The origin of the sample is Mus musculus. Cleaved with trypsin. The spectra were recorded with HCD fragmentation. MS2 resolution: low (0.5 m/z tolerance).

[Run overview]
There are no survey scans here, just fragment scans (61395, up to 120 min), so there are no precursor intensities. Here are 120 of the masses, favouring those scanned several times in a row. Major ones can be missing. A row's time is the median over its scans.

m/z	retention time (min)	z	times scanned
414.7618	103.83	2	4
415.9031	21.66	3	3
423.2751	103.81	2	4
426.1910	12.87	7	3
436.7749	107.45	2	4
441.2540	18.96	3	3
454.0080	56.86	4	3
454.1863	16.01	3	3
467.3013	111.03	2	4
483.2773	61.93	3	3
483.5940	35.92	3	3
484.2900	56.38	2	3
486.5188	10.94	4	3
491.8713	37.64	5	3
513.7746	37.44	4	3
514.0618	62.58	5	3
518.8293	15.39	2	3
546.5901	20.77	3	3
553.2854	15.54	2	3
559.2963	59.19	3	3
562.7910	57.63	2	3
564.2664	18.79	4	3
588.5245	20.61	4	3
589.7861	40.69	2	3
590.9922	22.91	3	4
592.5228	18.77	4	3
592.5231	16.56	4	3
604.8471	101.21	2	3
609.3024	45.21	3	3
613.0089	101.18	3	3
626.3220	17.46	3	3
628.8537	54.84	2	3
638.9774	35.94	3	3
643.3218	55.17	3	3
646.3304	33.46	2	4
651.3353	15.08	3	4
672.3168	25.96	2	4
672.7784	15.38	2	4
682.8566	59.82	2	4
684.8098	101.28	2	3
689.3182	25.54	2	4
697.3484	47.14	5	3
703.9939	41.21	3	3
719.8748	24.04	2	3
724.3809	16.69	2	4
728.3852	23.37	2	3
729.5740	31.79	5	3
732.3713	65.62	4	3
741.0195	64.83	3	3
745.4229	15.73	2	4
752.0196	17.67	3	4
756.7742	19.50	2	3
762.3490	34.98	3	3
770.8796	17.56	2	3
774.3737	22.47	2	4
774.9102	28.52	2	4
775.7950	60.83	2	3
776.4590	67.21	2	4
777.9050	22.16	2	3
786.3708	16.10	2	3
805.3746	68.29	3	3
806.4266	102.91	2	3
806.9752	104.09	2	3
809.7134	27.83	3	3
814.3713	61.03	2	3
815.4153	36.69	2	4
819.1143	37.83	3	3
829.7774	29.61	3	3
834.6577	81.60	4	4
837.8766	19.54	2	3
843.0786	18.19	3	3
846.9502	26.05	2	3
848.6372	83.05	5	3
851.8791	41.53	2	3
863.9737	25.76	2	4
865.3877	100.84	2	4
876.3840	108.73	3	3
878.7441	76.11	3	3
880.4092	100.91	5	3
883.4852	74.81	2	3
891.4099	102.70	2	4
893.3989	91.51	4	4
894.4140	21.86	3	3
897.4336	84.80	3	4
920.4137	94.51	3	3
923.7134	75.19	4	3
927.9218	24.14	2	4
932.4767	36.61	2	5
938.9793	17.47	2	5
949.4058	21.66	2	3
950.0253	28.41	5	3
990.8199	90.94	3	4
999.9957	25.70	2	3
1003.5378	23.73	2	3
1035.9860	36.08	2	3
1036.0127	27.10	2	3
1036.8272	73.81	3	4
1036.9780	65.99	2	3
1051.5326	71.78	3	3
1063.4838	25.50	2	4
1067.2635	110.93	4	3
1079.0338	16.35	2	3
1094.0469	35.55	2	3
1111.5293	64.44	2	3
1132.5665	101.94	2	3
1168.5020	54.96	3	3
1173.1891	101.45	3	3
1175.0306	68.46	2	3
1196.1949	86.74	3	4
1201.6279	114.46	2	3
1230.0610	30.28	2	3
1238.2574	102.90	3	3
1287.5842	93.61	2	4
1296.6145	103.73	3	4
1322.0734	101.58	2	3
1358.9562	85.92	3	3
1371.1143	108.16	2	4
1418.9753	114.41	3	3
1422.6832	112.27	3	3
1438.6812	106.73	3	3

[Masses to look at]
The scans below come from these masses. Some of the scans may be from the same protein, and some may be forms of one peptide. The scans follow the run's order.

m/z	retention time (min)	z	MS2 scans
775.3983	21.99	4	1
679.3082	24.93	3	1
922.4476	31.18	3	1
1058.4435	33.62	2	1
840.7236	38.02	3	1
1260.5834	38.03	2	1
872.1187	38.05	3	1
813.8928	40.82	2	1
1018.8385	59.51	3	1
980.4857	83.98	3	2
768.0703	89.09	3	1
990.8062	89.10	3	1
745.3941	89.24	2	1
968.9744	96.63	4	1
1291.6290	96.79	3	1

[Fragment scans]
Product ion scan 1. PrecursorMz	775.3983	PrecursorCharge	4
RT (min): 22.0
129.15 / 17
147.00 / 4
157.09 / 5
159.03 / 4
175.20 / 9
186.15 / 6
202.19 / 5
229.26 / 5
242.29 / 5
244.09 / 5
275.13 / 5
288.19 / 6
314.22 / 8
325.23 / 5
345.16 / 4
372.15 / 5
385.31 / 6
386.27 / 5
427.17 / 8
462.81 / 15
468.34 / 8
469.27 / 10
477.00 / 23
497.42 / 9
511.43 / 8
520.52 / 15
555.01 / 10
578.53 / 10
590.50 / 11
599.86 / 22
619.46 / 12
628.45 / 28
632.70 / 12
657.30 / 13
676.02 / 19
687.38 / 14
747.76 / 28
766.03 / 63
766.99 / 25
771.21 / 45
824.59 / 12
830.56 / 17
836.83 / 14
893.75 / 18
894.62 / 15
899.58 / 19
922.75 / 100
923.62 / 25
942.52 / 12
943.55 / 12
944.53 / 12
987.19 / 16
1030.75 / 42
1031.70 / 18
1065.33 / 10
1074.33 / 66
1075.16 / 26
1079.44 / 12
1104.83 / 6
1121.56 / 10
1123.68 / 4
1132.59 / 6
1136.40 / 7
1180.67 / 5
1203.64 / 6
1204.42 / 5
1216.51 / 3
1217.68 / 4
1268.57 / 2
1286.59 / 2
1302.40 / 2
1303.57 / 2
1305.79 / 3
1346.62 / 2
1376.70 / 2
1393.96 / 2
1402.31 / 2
What each peak is:
- 175.20: y(1)
- 288.19: y(2)
- 385.31: y(3)
- 1286.59: y(11)
- 836.83: y(15)(2+)
- 922.75: y(18)(2+)
- 987.19: y(19)(2+)
- 1030.75: y(20)(2+)
- 687.38: y(20)(3+)
- 1074.33: y(21)(2+)
- 1123.68: y(22)(2+)
- 1180.67: y(23)(2+)
- 830.56: y(24)(3+)
- 497.42: b(4)
- 427.17: b(7)(2+)
- 477.00: b(8)(2+)
- 520.52: b(9)(2+)
- 628.45: b(11)(2+)
- 657.30: b(12)(2+)
- 157.09: y(1)-H2O
- 1268.57: y(11)-H2O
- 129.15: a(1)
- 469.27: a(4)
- 771.21: prec-H2O(4+)
Possible sequences:
#1 RKPDLENVSSEGGGGTLDNLDKSSEKPLR - 0.99
From: Telomere-associated protein RIF1 (Rif1, Q6PR54)

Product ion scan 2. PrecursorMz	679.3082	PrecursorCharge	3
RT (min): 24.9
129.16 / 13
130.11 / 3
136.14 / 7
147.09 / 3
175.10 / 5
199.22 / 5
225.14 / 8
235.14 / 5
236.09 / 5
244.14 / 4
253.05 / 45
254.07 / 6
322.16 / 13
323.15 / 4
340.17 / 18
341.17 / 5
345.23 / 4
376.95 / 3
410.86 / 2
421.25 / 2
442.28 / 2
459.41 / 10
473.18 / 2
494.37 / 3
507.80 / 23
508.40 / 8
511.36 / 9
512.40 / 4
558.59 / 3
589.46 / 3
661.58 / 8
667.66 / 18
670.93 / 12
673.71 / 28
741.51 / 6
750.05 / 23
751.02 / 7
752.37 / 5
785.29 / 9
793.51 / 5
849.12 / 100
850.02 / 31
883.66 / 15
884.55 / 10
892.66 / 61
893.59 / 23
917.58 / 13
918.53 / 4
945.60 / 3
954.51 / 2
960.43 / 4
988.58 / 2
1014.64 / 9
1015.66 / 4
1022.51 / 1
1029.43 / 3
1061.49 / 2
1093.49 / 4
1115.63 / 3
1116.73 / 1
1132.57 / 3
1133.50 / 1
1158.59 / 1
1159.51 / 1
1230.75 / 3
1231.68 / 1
What each peak is:
- 175.10: y(1)
- 494.37: y(3)
- 752.37: y(5)
- 954.51: y(7)
- 750.05: y(12)(2+)
- 849.12: y(14)(2+)
- 892.66: y(15)(2+)
- 253.05: b(2)
- 340.17: b(3)
- 883.66: y(15)-H2O(2+)
- 235.14: b(2)-H2O
- 322.16: b(3)-H2O
- 225.14: a(2)
- 673.71: prec-H2O(3+)
- 136.14: imm Y
Possible sequences:
#1 DHSPTPSVFNSDEERYR - 0.99
From: Pre-mRNA 3'-end-processing factor FIP1 (Fip1l1, Q9D824)

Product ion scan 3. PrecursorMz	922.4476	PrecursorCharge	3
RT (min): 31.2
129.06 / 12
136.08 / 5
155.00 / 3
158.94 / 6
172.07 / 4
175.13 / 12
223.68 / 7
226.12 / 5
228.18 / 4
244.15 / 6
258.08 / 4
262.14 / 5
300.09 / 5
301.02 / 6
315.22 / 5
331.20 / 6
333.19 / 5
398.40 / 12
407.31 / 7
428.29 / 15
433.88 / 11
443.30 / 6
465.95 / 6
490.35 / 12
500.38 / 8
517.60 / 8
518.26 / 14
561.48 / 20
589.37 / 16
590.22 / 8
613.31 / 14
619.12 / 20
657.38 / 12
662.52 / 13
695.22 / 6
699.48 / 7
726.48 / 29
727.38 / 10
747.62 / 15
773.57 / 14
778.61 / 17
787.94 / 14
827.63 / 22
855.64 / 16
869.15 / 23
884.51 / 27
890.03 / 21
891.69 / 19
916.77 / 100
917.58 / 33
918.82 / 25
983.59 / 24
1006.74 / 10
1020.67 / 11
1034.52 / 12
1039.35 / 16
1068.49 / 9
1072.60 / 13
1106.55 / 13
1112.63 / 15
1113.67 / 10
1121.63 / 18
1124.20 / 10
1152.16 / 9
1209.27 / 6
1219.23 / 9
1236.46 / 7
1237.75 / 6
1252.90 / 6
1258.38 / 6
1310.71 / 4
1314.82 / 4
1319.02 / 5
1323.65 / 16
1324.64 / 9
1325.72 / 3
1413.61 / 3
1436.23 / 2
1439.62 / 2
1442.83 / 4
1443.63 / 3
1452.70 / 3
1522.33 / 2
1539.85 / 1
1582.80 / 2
What each peak is:
- 175.13: y(1)
- 262.14: y(2)
- 490.35: y(4)
- 1034.52: y(9)
- 518.26: y(9)(2+)
- 1121.63: y(10)
- 561.48: y(10)(2+)
- 1236.46: y(11)
- 1323.65: y(12)
- 662.52: y(12)(2+)
- 1452.70: y(13)
- 1539.85: y(14)
- 827.63: y(15)(2+)
- 1020.67: y(19)(2+)
- 228.18: b(2)
- 315.22: b(3)
- 443.30: b(4)
- 500.38: b(5)
- 613.31: b(6)
- 726.48: b(7)
- 407.31: b(8)(2+)
- 884.51: b(9)
- 983.59: b(10)
- 1112.63: b(11)
- 657.38: b(13)(2+)
- 1442.83: b(14)
- 1252.90: b(24)(2+)
- 244.15: y(2)-H2O
- 129.06: a(1)
- 1068.49: y(20)-NH3(2+) or y(20)-H2O(2+)
- 916.77: prec-H2O(3+)
- 727.38: b(7)+i
- 1113.67: b(11)+i
- 1324.64: y(12)+i
- 1443.63: b(14)+i
Possible sequences:
#1 RASQGLISAVENSESDSSEAKEEVSR - 0.99
From: Telomere-associated protein RIF1 (Rif1, Q6PR54)

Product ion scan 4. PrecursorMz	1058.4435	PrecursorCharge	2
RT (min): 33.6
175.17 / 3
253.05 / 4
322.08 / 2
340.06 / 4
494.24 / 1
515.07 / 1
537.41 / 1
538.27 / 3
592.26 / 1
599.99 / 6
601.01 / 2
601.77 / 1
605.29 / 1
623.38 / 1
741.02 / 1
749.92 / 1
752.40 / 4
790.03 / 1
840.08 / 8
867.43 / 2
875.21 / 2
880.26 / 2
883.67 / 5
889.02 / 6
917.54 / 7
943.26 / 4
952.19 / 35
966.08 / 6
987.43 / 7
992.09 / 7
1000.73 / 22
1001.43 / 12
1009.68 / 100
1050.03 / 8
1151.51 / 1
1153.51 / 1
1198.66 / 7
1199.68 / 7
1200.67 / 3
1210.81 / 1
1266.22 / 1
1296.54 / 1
What each peak is:
- 175.17: y(1)
- 623.38: y(4)
- 752.40: y(5)
- 867.43: y(6)
- 889.02: y(14)(2+)
- 1000.73: y(16)(2+)
- 253.05: b(2)
- 340.06: b(3)
- 538.27: b(5)
- 1198.66: y(9)-NH3
- 840.08: y(14)-H3PO4(2+)
- 883.67: y(15)-H3PO4(2+)
- 952.19: y(16)-H3PO4(2+)
- 992.09: y(16)-H2O(2+)
- 1151.51: b(11)-H3PO4
- 1009.68: prec-H3PO4(2+)
Possible sequences:
#1 DHSPTPS(+79.97)VFNSDEERYR - 0.40
#2 DHSPTPSVFNS(+79.97)DEERYR - 0.40
#3 DHSPT(+79.97)PSVFNSDEERYR - 0.15
These differ only in where the modification sits.
From: Pre-mRNA 3'-end-processing factor FIP1 (Fip1l1, Q9D824)

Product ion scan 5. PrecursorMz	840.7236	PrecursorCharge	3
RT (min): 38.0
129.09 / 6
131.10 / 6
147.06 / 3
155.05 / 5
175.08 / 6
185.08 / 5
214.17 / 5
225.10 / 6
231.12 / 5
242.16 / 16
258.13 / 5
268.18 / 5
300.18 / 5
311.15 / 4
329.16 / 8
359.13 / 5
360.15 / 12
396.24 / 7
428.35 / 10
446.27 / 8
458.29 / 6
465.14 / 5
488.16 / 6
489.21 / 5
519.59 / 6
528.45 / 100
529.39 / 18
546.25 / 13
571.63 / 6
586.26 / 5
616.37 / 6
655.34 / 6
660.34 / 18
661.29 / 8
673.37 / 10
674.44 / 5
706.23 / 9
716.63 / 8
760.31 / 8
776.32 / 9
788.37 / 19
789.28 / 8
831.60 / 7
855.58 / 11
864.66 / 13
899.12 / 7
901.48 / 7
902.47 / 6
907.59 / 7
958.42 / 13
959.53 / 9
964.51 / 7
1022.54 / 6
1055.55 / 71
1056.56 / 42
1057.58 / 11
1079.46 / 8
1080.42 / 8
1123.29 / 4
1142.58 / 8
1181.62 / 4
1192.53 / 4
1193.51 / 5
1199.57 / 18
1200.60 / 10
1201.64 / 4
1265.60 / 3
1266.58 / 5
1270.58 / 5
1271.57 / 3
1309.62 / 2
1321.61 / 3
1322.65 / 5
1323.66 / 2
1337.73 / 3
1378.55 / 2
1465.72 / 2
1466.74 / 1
What each peak is:
- 175.08: y(1)
- 360.15: y(3)
- 546.25: y(5)
- 660.34: y(6)
- 788.37: y(7)
- 901.48: y(8)
- 958.42: y(9)
- 1055.55: y(10)
- 528.45: y(10)(2+)
- 1142.58: y(11)
- 1199.57: y(12)
- 1270.58: y(13)
- 864.66: y(18)(2+)
- 242.16: b(2)
- 329.16: b(3)
- 706.23: b(6)
- 1321.61: b(13)
- 1378.55: b(14)
- 1465.72: b(15)
- 855.58: y(18)-H2O(2+)
- 225.10: b(2)-NH3
- 311.15: b(3)-H2O
- 776.32: b(7)-NH3
- 214.17: a(2)
- 789.28: y(7)+i
- 959.53: y(9)+i
- 1056.56: y(10)+i
- 1200.60: y(12)+i
- 1271.57: y(13)+i
- 1466.74: b(15)+i
Possible sequences:
#1 LQSTEFSPSGSEAGSPGLQNGEGQR - 0.99
From: Dematin (Dmtn, Q9WV69)

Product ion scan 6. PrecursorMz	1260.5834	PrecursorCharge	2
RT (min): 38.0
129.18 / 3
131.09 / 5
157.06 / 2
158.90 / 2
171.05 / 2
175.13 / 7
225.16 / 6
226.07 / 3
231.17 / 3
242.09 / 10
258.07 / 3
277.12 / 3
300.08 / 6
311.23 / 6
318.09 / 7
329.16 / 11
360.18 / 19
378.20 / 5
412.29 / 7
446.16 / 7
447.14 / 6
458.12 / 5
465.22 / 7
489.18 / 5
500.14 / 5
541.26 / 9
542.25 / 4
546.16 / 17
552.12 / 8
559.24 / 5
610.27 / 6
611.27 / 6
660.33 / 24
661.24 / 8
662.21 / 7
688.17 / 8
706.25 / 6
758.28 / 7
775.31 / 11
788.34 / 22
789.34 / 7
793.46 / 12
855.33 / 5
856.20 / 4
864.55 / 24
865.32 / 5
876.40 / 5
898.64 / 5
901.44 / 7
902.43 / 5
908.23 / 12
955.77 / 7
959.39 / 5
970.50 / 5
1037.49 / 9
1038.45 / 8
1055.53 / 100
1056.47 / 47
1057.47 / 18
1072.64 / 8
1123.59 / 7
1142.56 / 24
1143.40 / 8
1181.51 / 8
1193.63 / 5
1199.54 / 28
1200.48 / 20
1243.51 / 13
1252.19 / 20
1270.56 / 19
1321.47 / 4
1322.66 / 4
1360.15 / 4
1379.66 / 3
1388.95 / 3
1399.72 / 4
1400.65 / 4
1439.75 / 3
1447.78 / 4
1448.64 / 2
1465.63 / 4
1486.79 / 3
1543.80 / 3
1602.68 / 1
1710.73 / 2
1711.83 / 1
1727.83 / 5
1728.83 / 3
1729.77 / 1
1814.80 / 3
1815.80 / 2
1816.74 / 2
Same neutral mass as scan 5, at another charge and at about the same time. Shared peaks include scan 5's y(6), y(7), y(8), y(10), y(11), y(12), y(13) and y(18)(2+).
What each peak is:
- 175.13: y(1)
- 360.18: y(3)
- 489.18: y(4)
- 546.16: y(5)
- 660.33: y(6)
- 788.34: y(7)
- 901.44: y(8)
- 1055.53: y(10)
- 1142.56: y(11)
- 1199.54: y(12)
- 1270.56: y(13)
- 1399.72: y(14)
- 1486.79: y(15)
- 1543.80: y(16)
- 1727.83: y(18)
- 864.55: y(18)(2+)
- 1814.80: y(19)
- 908.23: y(19)(2+)
- 242.09: b(2)
- 329.16: b(3)
- 559.24: b(5)
- 706.25: b(6)
- 793.46: b(7)
- 1321.47: b(13)
- 1465.63: b(15)
- 157.06: y(1)-H2O
- 1037.49: y(10)-H2O
- 1181.51: y(12)-H2O
- 1710.73: y(18)-NH3
- 225.16: b(2)-NH3
- 311.23: b(3)-H2O
- 412.29: b(4)-H2O
- 541.26: b(5)-H2O
- 688.17: b(6)-H2O
- 775.31: b(7)-H2O
- 959.39: b(9)-H2O
- 1602.68: b(17)-NH3
- 661.24: y(6)+i
- 789.34: y(7)+i
- 902.43: y(8)+i
- 1056.47: y(10)+i
- 1143.40: y(11)+i
- 1200.48: y(12)+i
- 1711.83: y(18)-NH3+i
- 1728.83: y(18)+i
- 1815.80: y(19)+i
Possible sequences:
#1 LQSTEFSPSGSEAGSPGLQNGEGQR - 0.99
From: Dematin (Dmtn, Q9WV69)

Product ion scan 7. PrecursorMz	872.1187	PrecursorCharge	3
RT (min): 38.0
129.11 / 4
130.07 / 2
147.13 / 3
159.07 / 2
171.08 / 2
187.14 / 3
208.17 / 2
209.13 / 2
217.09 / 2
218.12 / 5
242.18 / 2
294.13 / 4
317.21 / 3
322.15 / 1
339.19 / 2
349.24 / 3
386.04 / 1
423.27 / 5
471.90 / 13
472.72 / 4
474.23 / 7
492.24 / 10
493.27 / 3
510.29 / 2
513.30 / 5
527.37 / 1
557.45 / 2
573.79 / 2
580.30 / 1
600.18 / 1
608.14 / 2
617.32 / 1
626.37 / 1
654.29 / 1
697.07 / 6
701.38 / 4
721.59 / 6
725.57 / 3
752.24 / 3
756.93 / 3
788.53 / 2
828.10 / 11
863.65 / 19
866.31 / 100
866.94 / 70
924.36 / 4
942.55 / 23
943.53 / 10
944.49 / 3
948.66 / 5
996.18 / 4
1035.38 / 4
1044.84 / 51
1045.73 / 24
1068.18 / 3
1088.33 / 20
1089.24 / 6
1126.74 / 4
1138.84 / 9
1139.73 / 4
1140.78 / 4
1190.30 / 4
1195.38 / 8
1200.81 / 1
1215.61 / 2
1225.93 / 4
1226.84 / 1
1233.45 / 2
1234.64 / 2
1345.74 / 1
What each peak is:
- 147.13: y(1)
- 218.12: y(2)
- 317.21: y(3)
- 701.38: y(7)
- 788.53: y(8)
- 942.55: y(10)
- 471.90: y(10)(2+)
- 1215.61: y(13)
- 996.18: y(21)(2+)
- 1044.84: y(22)(2+)
- 1088.33: y(23)(2+)
- 1138.84: y(24)(2+)
- 1195.38: y(25)(2+)
- 339.19: b(3)
- 129.11: y(1)-H2O
- 208.17: b(2)-H2O
- 209.13: b(2)-NH3
- 510.29: b(5)-NH3
- 828.10: b(17)-H2O(2+)
- 866.31: prec-H2O(3+)
- 943.53: y(10)+i
Possible sequences:
#1 QPLTSPGSVSSSRDSSVPGSPSSIVAK - 0.99
From: Dematin (Dmtn, Q9WV69)

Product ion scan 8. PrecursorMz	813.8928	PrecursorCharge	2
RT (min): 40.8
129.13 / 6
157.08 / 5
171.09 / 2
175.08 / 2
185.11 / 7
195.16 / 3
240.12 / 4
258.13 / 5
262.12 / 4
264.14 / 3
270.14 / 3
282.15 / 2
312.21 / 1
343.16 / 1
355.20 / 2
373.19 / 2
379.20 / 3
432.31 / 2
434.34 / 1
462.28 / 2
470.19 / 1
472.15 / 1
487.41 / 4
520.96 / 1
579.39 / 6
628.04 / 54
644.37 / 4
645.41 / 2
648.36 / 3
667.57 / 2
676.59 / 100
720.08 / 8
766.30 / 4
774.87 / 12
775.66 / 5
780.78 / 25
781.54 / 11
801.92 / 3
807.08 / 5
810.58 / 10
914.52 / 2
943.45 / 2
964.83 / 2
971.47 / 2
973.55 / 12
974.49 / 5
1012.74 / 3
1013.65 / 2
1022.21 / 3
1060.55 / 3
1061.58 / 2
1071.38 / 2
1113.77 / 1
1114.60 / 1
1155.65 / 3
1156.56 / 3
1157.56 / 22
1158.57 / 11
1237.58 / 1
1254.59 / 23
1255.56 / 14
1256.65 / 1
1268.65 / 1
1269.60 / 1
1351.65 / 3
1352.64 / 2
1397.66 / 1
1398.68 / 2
What each peak is:
- 175.08: y(1)
- 262.12: y(2)
- 462.28: y(4)
- 648.36: y(5)
- 973.55: y(8)
- 487.41: y(8)(2+)
- 1060.55: y(9)
- 1157.56: y(10)
- 579.39: y(10)(2+)
- 1254.59: y(11)
- 628.04: y(11)(2+)
- 1351.65: y(12)
- 676.59: y(12)(2+)
- 720.08: y(13)(2+)
- 157.08: y(1)-H2O
- 171.09: b(2)-H2O
- 258.13: b(3)-H2O
- 974.49: y(8)+i
- 1061.58: y(9)+i
- 1158.57: y(10)+i
- 1255.56: y(11)+i
- 1352.64: y(12)+i
Possible sequences:
#1 STSPPPSPEVWAESR - 0.99
From: Dematin (Dmtn, Q9WV69)

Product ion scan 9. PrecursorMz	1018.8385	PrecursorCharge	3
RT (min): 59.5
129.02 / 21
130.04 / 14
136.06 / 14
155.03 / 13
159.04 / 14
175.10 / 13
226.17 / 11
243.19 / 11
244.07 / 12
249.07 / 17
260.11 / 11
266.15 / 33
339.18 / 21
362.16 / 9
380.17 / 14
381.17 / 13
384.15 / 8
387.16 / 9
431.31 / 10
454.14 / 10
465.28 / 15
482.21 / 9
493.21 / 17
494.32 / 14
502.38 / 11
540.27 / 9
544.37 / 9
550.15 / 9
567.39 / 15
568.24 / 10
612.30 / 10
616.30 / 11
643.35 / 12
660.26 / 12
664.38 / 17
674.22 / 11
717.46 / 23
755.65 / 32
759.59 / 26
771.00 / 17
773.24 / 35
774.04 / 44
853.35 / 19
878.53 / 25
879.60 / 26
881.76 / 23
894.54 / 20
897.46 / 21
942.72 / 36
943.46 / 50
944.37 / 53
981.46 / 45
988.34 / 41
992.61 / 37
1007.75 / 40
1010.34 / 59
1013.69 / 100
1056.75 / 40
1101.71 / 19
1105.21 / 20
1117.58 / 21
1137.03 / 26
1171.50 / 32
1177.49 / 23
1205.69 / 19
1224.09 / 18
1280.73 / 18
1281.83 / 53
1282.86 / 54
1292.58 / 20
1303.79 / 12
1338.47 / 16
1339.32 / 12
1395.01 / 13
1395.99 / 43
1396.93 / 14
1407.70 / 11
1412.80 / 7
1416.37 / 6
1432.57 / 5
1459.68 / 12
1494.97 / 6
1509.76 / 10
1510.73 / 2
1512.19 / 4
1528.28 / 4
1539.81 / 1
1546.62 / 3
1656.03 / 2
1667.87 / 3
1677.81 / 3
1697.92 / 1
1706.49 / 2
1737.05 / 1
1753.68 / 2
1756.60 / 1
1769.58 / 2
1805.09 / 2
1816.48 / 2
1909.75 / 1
What each peak is:
- 717.46: y(5)
- 943.46: y(7)
- 1171.50: y(9)
- 1412.80: y(11)
- 1509.76: y(12)
- 755.65: y(12)(2+)
- 1737.05: y(15)
- 1281.83: y(22)(2+)
- 1338.47: y(23)(2+)
- 1459.68: y(25)(2+)
- 266.15: b(2)
- 380.17: b(3)
- 493.21: b(4)
- 502.38: b(8)(2+)
- 1432.57: b(13)
- 773.24: b(14)(2+)
- 878.53: b(16)(2+)
- 942.72: b(17)(2+)
- 1056.75: b(19)(2+)
- 243.19: y(2)-H2O
- 1224.09: y(21)-H2O(2+)
- 249.07: b(2)-NH3
- 362.16: b(3)-H2O
- 465.28: a(4)
- 159.04: imm W
- 1510.73: y(12)+i
Possible sequences:
#1 HQNLPQEREGEGGLPLQVEPEWRNEL - 0.99
From: Putative helicase MOV-10 (Mov10, P23249)

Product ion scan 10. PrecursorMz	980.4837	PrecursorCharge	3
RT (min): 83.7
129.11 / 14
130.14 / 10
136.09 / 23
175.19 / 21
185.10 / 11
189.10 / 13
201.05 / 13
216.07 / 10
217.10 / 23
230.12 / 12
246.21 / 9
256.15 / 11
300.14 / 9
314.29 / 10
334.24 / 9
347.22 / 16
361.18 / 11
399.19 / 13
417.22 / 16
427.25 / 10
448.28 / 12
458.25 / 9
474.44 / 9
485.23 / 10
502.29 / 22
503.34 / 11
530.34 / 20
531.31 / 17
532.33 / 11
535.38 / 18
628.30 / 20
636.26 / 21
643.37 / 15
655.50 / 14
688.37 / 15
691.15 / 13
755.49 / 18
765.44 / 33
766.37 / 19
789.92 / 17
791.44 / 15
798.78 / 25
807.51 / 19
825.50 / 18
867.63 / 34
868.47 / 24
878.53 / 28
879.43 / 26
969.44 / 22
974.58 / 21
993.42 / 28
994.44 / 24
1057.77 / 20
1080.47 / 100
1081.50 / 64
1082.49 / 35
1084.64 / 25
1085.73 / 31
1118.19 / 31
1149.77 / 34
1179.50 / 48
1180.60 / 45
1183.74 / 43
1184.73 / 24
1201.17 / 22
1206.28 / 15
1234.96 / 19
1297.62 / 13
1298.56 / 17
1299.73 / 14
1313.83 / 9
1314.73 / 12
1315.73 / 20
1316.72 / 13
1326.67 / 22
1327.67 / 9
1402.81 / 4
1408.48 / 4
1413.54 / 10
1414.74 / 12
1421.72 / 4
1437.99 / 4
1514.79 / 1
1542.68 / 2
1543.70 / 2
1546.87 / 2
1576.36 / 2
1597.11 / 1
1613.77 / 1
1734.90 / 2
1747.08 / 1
What each peak is:
- 175.19: y(1)
- 361.18: y(3)
- 448.28: y(4)
- 535.38: y(5)
- 636.26: y(6)
- 765.44: y(7)
- 878.53: y(8)
- 993.42: y(9)
- 1080.47: y(10)
- 1179.50: y(11)
- 1326.67: y(12)
- 1413.54: y(13)
- 217.10: b(2)
- 417.22: b(4)
- 530.34: b(5)
- 643.37: b(6)
- 969.44: b(9)
- 485.23: b(9)(2+)
- 1084.64: b(10)
- 1183.74: b(11)
- 1613.77: b(15)
- 807.51: b(15)(2+)
- 399.19: b(4)-H2O
- 189.10: a(2)
- 502.29: a(5)
- 1297.62: b(12) or y(24)(2+)
- 766.37: y(7)+i
- 1081.50: y(10)+i
- 1180.60: y(11)+i
- 1184.73: b(11)+i
- 1327.67: y(12)+i
Possible sequences:
#1 SEEALIGRLDVNTQSFVSDIETSSGER - 0.99
From: a variant or close relative of Telomere-associated protein RIF1 (Rif1, Q6PR54)

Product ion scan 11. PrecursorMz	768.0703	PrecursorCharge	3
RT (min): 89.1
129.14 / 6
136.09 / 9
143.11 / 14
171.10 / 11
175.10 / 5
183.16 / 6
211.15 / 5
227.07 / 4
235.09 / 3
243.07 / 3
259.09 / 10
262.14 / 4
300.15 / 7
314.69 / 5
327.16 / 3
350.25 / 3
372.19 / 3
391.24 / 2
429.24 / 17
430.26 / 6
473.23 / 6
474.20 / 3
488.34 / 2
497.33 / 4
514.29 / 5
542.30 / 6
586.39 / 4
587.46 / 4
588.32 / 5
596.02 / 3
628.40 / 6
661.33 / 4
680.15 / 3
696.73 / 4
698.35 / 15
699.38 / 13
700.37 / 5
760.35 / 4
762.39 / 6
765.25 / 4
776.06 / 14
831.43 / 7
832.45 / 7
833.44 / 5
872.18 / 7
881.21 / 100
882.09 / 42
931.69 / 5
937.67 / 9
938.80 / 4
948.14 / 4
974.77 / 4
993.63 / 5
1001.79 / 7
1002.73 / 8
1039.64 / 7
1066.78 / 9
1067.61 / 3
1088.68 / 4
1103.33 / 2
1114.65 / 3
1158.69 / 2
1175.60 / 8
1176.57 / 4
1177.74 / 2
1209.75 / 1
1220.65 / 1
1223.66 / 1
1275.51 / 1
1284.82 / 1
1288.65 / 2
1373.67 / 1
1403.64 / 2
What each peak is:
- 175.10: y(1)
- 262.14: y(2)
- 391.24: y(3)
- 661.33: y(6)
- 760.35: y(7)
- 831.43: y(8)
- 1088.68: y(10)
- 1175.60: y(11)
- 588.32: y(11)(2+)
- 1288.65: y(12)
- 1403.64: y(13)
- 776.06: y(14)(2+)
- 832.45: y(15)(2+)
- 881.21: y(16)(2+)
- 937.67: y(17)(2+)
- 1066.78: y(19)(2+)
- 171.10: b(2)
- 300.15: b(3)
- 429.24: b(4)
- 542.30: b(5)
- 473.23: y(4)-NH3
- 143.11: a(2)
- 514.29: a(5)
- 430.26: b(4)+i
- 1176.57: y(11)+i
Possible sequences:
#1 GLEEIPIFDISEKAVNGVESR - 0.99
From: Telomere-associated protein RIF1 (Rif1, Q6PR54)

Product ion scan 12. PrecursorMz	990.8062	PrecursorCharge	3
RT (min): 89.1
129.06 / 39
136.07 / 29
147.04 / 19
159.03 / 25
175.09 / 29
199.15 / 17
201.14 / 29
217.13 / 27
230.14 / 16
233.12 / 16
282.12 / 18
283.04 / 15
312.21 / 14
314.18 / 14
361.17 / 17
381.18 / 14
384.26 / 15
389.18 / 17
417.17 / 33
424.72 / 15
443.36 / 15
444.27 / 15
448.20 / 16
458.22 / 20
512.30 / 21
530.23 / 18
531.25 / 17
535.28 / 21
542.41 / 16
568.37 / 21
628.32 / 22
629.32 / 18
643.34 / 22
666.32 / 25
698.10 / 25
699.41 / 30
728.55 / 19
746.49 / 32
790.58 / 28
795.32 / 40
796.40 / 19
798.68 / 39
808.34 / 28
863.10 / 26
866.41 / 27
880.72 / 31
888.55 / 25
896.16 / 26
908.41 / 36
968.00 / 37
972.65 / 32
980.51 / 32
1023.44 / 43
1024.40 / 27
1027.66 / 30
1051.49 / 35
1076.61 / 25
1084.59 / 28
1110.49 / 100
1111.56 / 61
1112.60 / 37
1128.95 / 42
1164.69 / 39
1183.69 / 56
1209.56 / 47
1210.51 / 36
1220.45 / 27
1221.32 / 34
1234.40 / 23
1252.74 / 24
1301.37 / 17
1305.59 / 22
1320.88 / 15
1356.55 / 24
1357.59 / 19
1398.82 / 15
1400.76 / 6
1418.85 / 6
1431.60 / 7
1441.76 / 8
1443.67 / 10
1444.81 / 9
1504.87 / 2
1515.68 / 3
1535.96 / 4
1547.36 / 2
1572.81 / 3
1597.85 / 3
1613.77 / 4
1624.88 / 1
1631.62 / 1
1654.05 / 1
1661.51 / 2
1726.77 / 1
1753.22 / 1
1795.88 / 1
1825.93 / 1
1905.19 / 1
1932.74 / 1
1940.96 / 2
What each peak is:
- 175.09: y(1)
- 361.17: y(3)
- 448.20: y(4)
- 535.28: y(5)
- 666.32: y(6)
- 795.32: y(7)
- 908.41: y(8)
- 1023.44: y(9)
- 1110.49: y(10)
- 1209.56: y(11)
- 1356.55: y(12)
- 1443.67: y(13)
- 1572.81: y(14)
- 1164.69: y(21)(2+)
- 1221.32: y(22)(2+)
- 217.13: b(2)
- 417.17: b(4)
- 530.23: b(5)
- 643.34: b(6)
- 1084.59: b(10)
- 1183.69: b(11)
- 1305.59: b(24)(2+)
- 199.15: b(2)-H2O
- 1597.85: b(15)-NH3
- 389.18: a(4)
- 512.30: y(9)(2+) or b(5)-H2O
- 1398.82: b(26)(2+) or b(13)
- 796.40: y(7)+i
- 1024.40: y(9)+i
- 1111.56: y(10)+i
- 1210.51: y(11)+i
- 1357.59: y(12)+i
- 1444.81: y(13)+i
Possible sequences:
#1 SEEALIGRLDVNTQ(+0.98)SFVSDIEMSSGER - 0.75
#2 SEEALIGRLDVNTQSFVSDIEMSSGER picked at isotope +1 - 0.10
#3 SEEALIGRLDVN(+0.98)TQSFVSDIEMSSGER - 0.05
From: Telomere-associated protein RIF1 (Rif1, Q6PR54)

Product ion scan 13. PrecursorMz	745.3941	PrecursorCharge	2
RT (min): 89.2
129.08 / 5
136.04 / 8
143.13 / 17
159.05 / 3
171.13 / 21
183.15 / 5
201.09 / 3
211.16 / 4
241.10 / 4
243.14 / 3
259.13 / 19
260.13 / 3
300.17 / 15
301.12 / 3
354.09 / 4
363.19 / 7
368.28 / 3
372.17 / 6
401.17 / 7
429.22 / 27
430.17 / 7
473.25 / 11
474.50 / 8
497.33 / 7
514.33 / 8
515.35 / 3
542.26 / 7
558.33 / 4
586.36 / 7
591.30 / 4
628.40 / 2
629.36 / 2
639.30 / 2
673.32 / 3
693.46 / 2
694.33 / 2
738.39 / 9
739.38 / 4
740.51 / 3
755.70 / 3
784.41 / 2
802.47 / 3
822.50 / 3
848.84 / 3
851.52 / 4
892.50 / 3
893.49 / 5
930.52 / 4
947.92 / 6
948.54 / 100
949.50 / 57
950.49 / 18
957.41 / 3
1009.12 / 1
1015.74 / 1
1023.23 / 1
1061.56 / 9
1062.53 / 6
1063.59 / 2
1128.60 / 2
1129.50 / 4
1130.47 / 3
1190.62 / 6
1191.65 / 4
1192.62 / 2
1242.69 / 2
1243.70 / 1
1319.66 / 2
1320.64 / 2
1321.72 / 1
Against scan 11, this peptide measures about 812.42 Da lighter. The peaks in common include scan 11's b(2), b(3), b(4) and b(5). Shifted by that mass: that scan's y(11) to 363.19 (y(3) here), y(13) to 591.30 (y(5) here).
What each peak is:
- 363.19: y(3)
- 591.30: y(5)
- 738.39: y(6)
- 851.52: y(7)
- 948.54: y(8)
- 1061.56: y(9)
- 1190.62: y(10)
- 1319.66: y(11)
- 171.13: b(2)
- 300.17: b(3)
- 429.22: b(4)
- 542.26: b(5)
- 639.30: b(6)
- 129.08: y(1)-H2O
- 259.13: y(2)-NH3
- 930.52: y(8)-H2O
- 143.13: a(2)
- 401.17: a(4)
- 514.33: a(5)
- 430.17: b(4)+i
- 739.38: y(6)+i
- 949.50: y(8)+i
- 1062.53: y(9)+i
- 1191.65: y(10)+i
- 1320.64: y(11)+i
Possible sequences:
#1 GLEEIPIFDISEK - 0.99
From: Telomere-associated protein RIF1 (Rif1, Q6PR54)

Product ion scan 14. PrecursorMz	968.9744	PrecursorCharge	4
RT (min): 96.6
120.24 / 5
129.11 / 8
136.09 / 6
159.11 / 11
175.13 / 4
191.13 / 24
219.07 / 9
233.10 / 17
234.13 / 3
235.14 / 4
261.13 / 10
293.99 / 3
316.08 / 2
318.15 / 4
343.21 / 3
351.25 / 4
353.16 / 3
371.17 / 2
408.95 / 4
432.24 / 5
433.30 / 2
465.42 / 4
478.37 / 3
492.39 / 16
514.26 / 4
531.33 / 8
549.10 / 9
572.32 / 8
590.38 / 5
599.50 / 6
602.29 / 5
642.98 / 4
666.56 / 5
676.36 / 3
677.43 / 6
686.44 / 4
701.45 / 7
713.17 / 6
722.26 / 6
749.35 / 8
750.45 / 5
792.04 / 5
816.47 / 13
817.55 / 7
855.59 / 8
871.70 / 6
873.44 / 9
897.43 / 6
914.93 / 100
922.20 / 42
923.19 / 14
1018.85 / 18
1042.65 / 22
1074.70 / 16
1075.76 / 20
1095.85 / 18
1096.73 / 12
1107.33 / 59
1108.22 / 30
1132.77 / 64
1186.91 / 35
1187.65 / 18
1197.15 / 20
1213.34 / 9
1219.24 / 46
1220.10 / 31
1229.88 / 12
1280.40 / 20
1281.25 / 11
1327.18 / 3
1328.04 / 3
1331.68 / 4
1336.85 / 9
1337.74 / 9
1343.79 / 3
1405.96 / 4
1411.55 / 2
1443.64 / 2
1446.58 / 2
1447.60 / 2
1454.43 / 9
What each peak is:
- 175.13: y(1)
- 572.32: y(4)
- 873.44: y(6)
- 1331.68: y(10)
- 666.56: y(10)(2+)
- 1446.58: y(11)
- 922.20: y(15)(2+)
- 1107.33: y(18)(2+)
- 1229.88: y(21)(2+)
- 1280.40: y(22)(2+)
- 1336.85: y(23)(2+)
- 1018.85: y(26)(3+)
- 1186.91: y(31)(3+)
- 1219.24: y(32)(3+)
- 219.07: b(2)
- 316.08: b(3)
- 749.35: b(7)
- 191.13: a(2)
- 120.24: imm F
- 136.09: imm Y
- 159.11: imm W
- 750.45: b(7)+i
- 1447.60: y(11)+i
Possible sequences:
#1 AFPYGNVAFPHLTSSAPSWPSLVDTTKQWDYYAR - 0.99
From: Pre-mRNA 3'-end-processing factor FIP1 (Fip1l1, Q9D824)

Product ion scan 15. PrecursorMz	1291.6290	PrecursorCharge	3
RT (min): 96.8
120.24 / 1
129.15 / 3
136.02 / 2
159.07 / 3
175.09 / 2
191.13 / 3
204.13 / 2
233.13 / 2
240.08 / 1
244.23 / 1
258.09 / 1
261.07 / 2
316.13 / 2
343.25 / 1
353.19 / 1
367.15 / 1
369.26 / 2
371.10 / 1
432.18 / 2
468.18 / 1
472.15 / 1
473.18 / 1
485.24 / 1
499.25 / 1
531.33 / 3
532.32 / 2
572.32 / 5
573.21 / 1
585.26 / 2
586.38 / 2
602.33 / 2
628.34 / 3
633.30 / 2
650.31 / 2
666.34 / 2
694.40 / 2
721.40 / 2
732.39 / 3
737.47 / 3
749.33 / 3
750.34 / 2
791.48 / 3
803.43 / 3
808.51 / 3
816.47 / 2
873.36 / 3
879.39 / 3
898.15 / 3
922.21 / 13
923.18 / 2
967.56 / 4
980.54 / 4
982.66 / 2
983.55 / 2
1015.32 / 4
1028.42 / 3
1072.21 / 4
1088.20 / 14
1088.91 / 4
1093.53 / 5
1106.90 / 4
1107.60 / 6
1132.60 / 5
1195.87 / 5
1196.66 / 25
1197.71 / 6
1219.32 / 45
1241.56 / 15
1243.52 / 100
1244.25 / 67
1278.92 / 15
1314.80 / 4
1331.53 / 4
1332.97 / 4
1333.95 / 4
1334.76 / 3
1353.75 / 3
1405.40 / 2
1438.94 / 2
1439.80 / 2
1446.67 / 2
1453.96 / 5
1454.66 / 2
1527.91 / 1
Same neutral mass as scan 14, at another charge and at about the same time. Recurring here: scan 14's b(7), y(1), y(4), y(6), y(10), y(10)(2+), y(15)(2+) and y(32)(3+).
What each peak is:
- 175.09: y(1)
- 572.32: y(4)
- 873.36: y(6)
- 1331.53: y(10)
- 666.34: y(10)(2+)
- 922.21: y(15)(2+)
- 1453.96: y(25)(2+)
- 1219.32: y(32)(3+)
- 650.31: b(6)
- 749.33: b(7)
- 967.56: b(9)
- 1314.80: b(12)
- 983.55: y(7)-H2O
- 633.30: b(6)-NH3
- 732.39: b(7)-NH3
- 803.43: b(8)-NH3
- 191.13: a(2)
- 136.02: imm Y
- 159.07: imm W
- 573.21: y(4)+i
Possible sequences:
#1 AFPYGNVAFPHLTSSAPSWPSLVDTTKQWDYYAR - 0.90
From: Pre-mRNA 3'-end-processing factor FIP1 (Fip1l1, Q9D824)

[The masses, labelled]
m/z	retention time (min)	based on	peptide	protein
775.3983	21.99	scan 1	RKPDLENVSSEGGGGTLDNLDKSSEKPLR	Rif1
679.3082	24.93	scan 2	DHSPTPSVFNSDEERYR	Fip1l1
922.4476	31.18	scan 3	RASQGLISAVENSESDSSEAKEEVSR	Rif1
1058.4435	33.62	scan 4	DHSPTPS(+79.97)VFNSDEERYR (site uncertain)	Fip1l1
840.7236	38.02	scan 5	LQSTEFSPSGSEAGSPGLQNGEGQR	Dmtn
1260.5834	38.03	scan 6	LQSTEFSPSGSEAGSPGLQNGEGQR	Dmtn
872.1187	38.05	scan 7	QPLTSPGSVSSSRDSSVPGSPSSIVAK	Dmtn
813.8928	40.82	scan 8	STSPPPSPEVWAESR	Dmtn
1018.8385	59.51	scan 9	HQNLPQEREGEGGLPLQVEPEWRNEL	Mov10
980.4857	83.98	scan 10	SEEALIGRLDVNTQSFVSDIETSSGER	a variant or close relative of Rif1
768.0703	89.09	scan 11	GLEEIPIFDISEKAVNGVESR	Rif1
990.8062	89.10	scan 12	SEEALIGRLDVNTQ(+0.98)SFVSDIEMSSGER (modification uncertain)	Rif1
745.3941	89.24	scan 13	GLEEIPIFDISEK	Rif1
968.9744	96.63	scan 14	AFPYGNVAFPHLTSSAPSWPSLVDTTKQWDYYAR	Fip1l1
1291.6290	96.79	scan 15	AFPYGNVAFPHLTSSAPSWPSLVDTTKQWDYYAR	Fip1l1

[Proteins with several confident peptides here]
- Scans 1, 3, 10, 11, 12 and 13: 6 peptides of Telomere-associated protein RIF1 (Rif1, Q6PR54) or of its close relatives.
- Scans 2, 4, 14 and 15: 2 peptides of Pre-mRNA 3'-end-processing factor FIP1 (Fip1l1, Q9D824). These scans cover residues 408-441 and 477-493 of its 581 residues.
- Scans 5, 6, 7 and 8: 3 peptides of Dematin (Dmtn, Q9WV69). These scans cover residues 7-33, 90-104 and 301-325 of its 405 residues.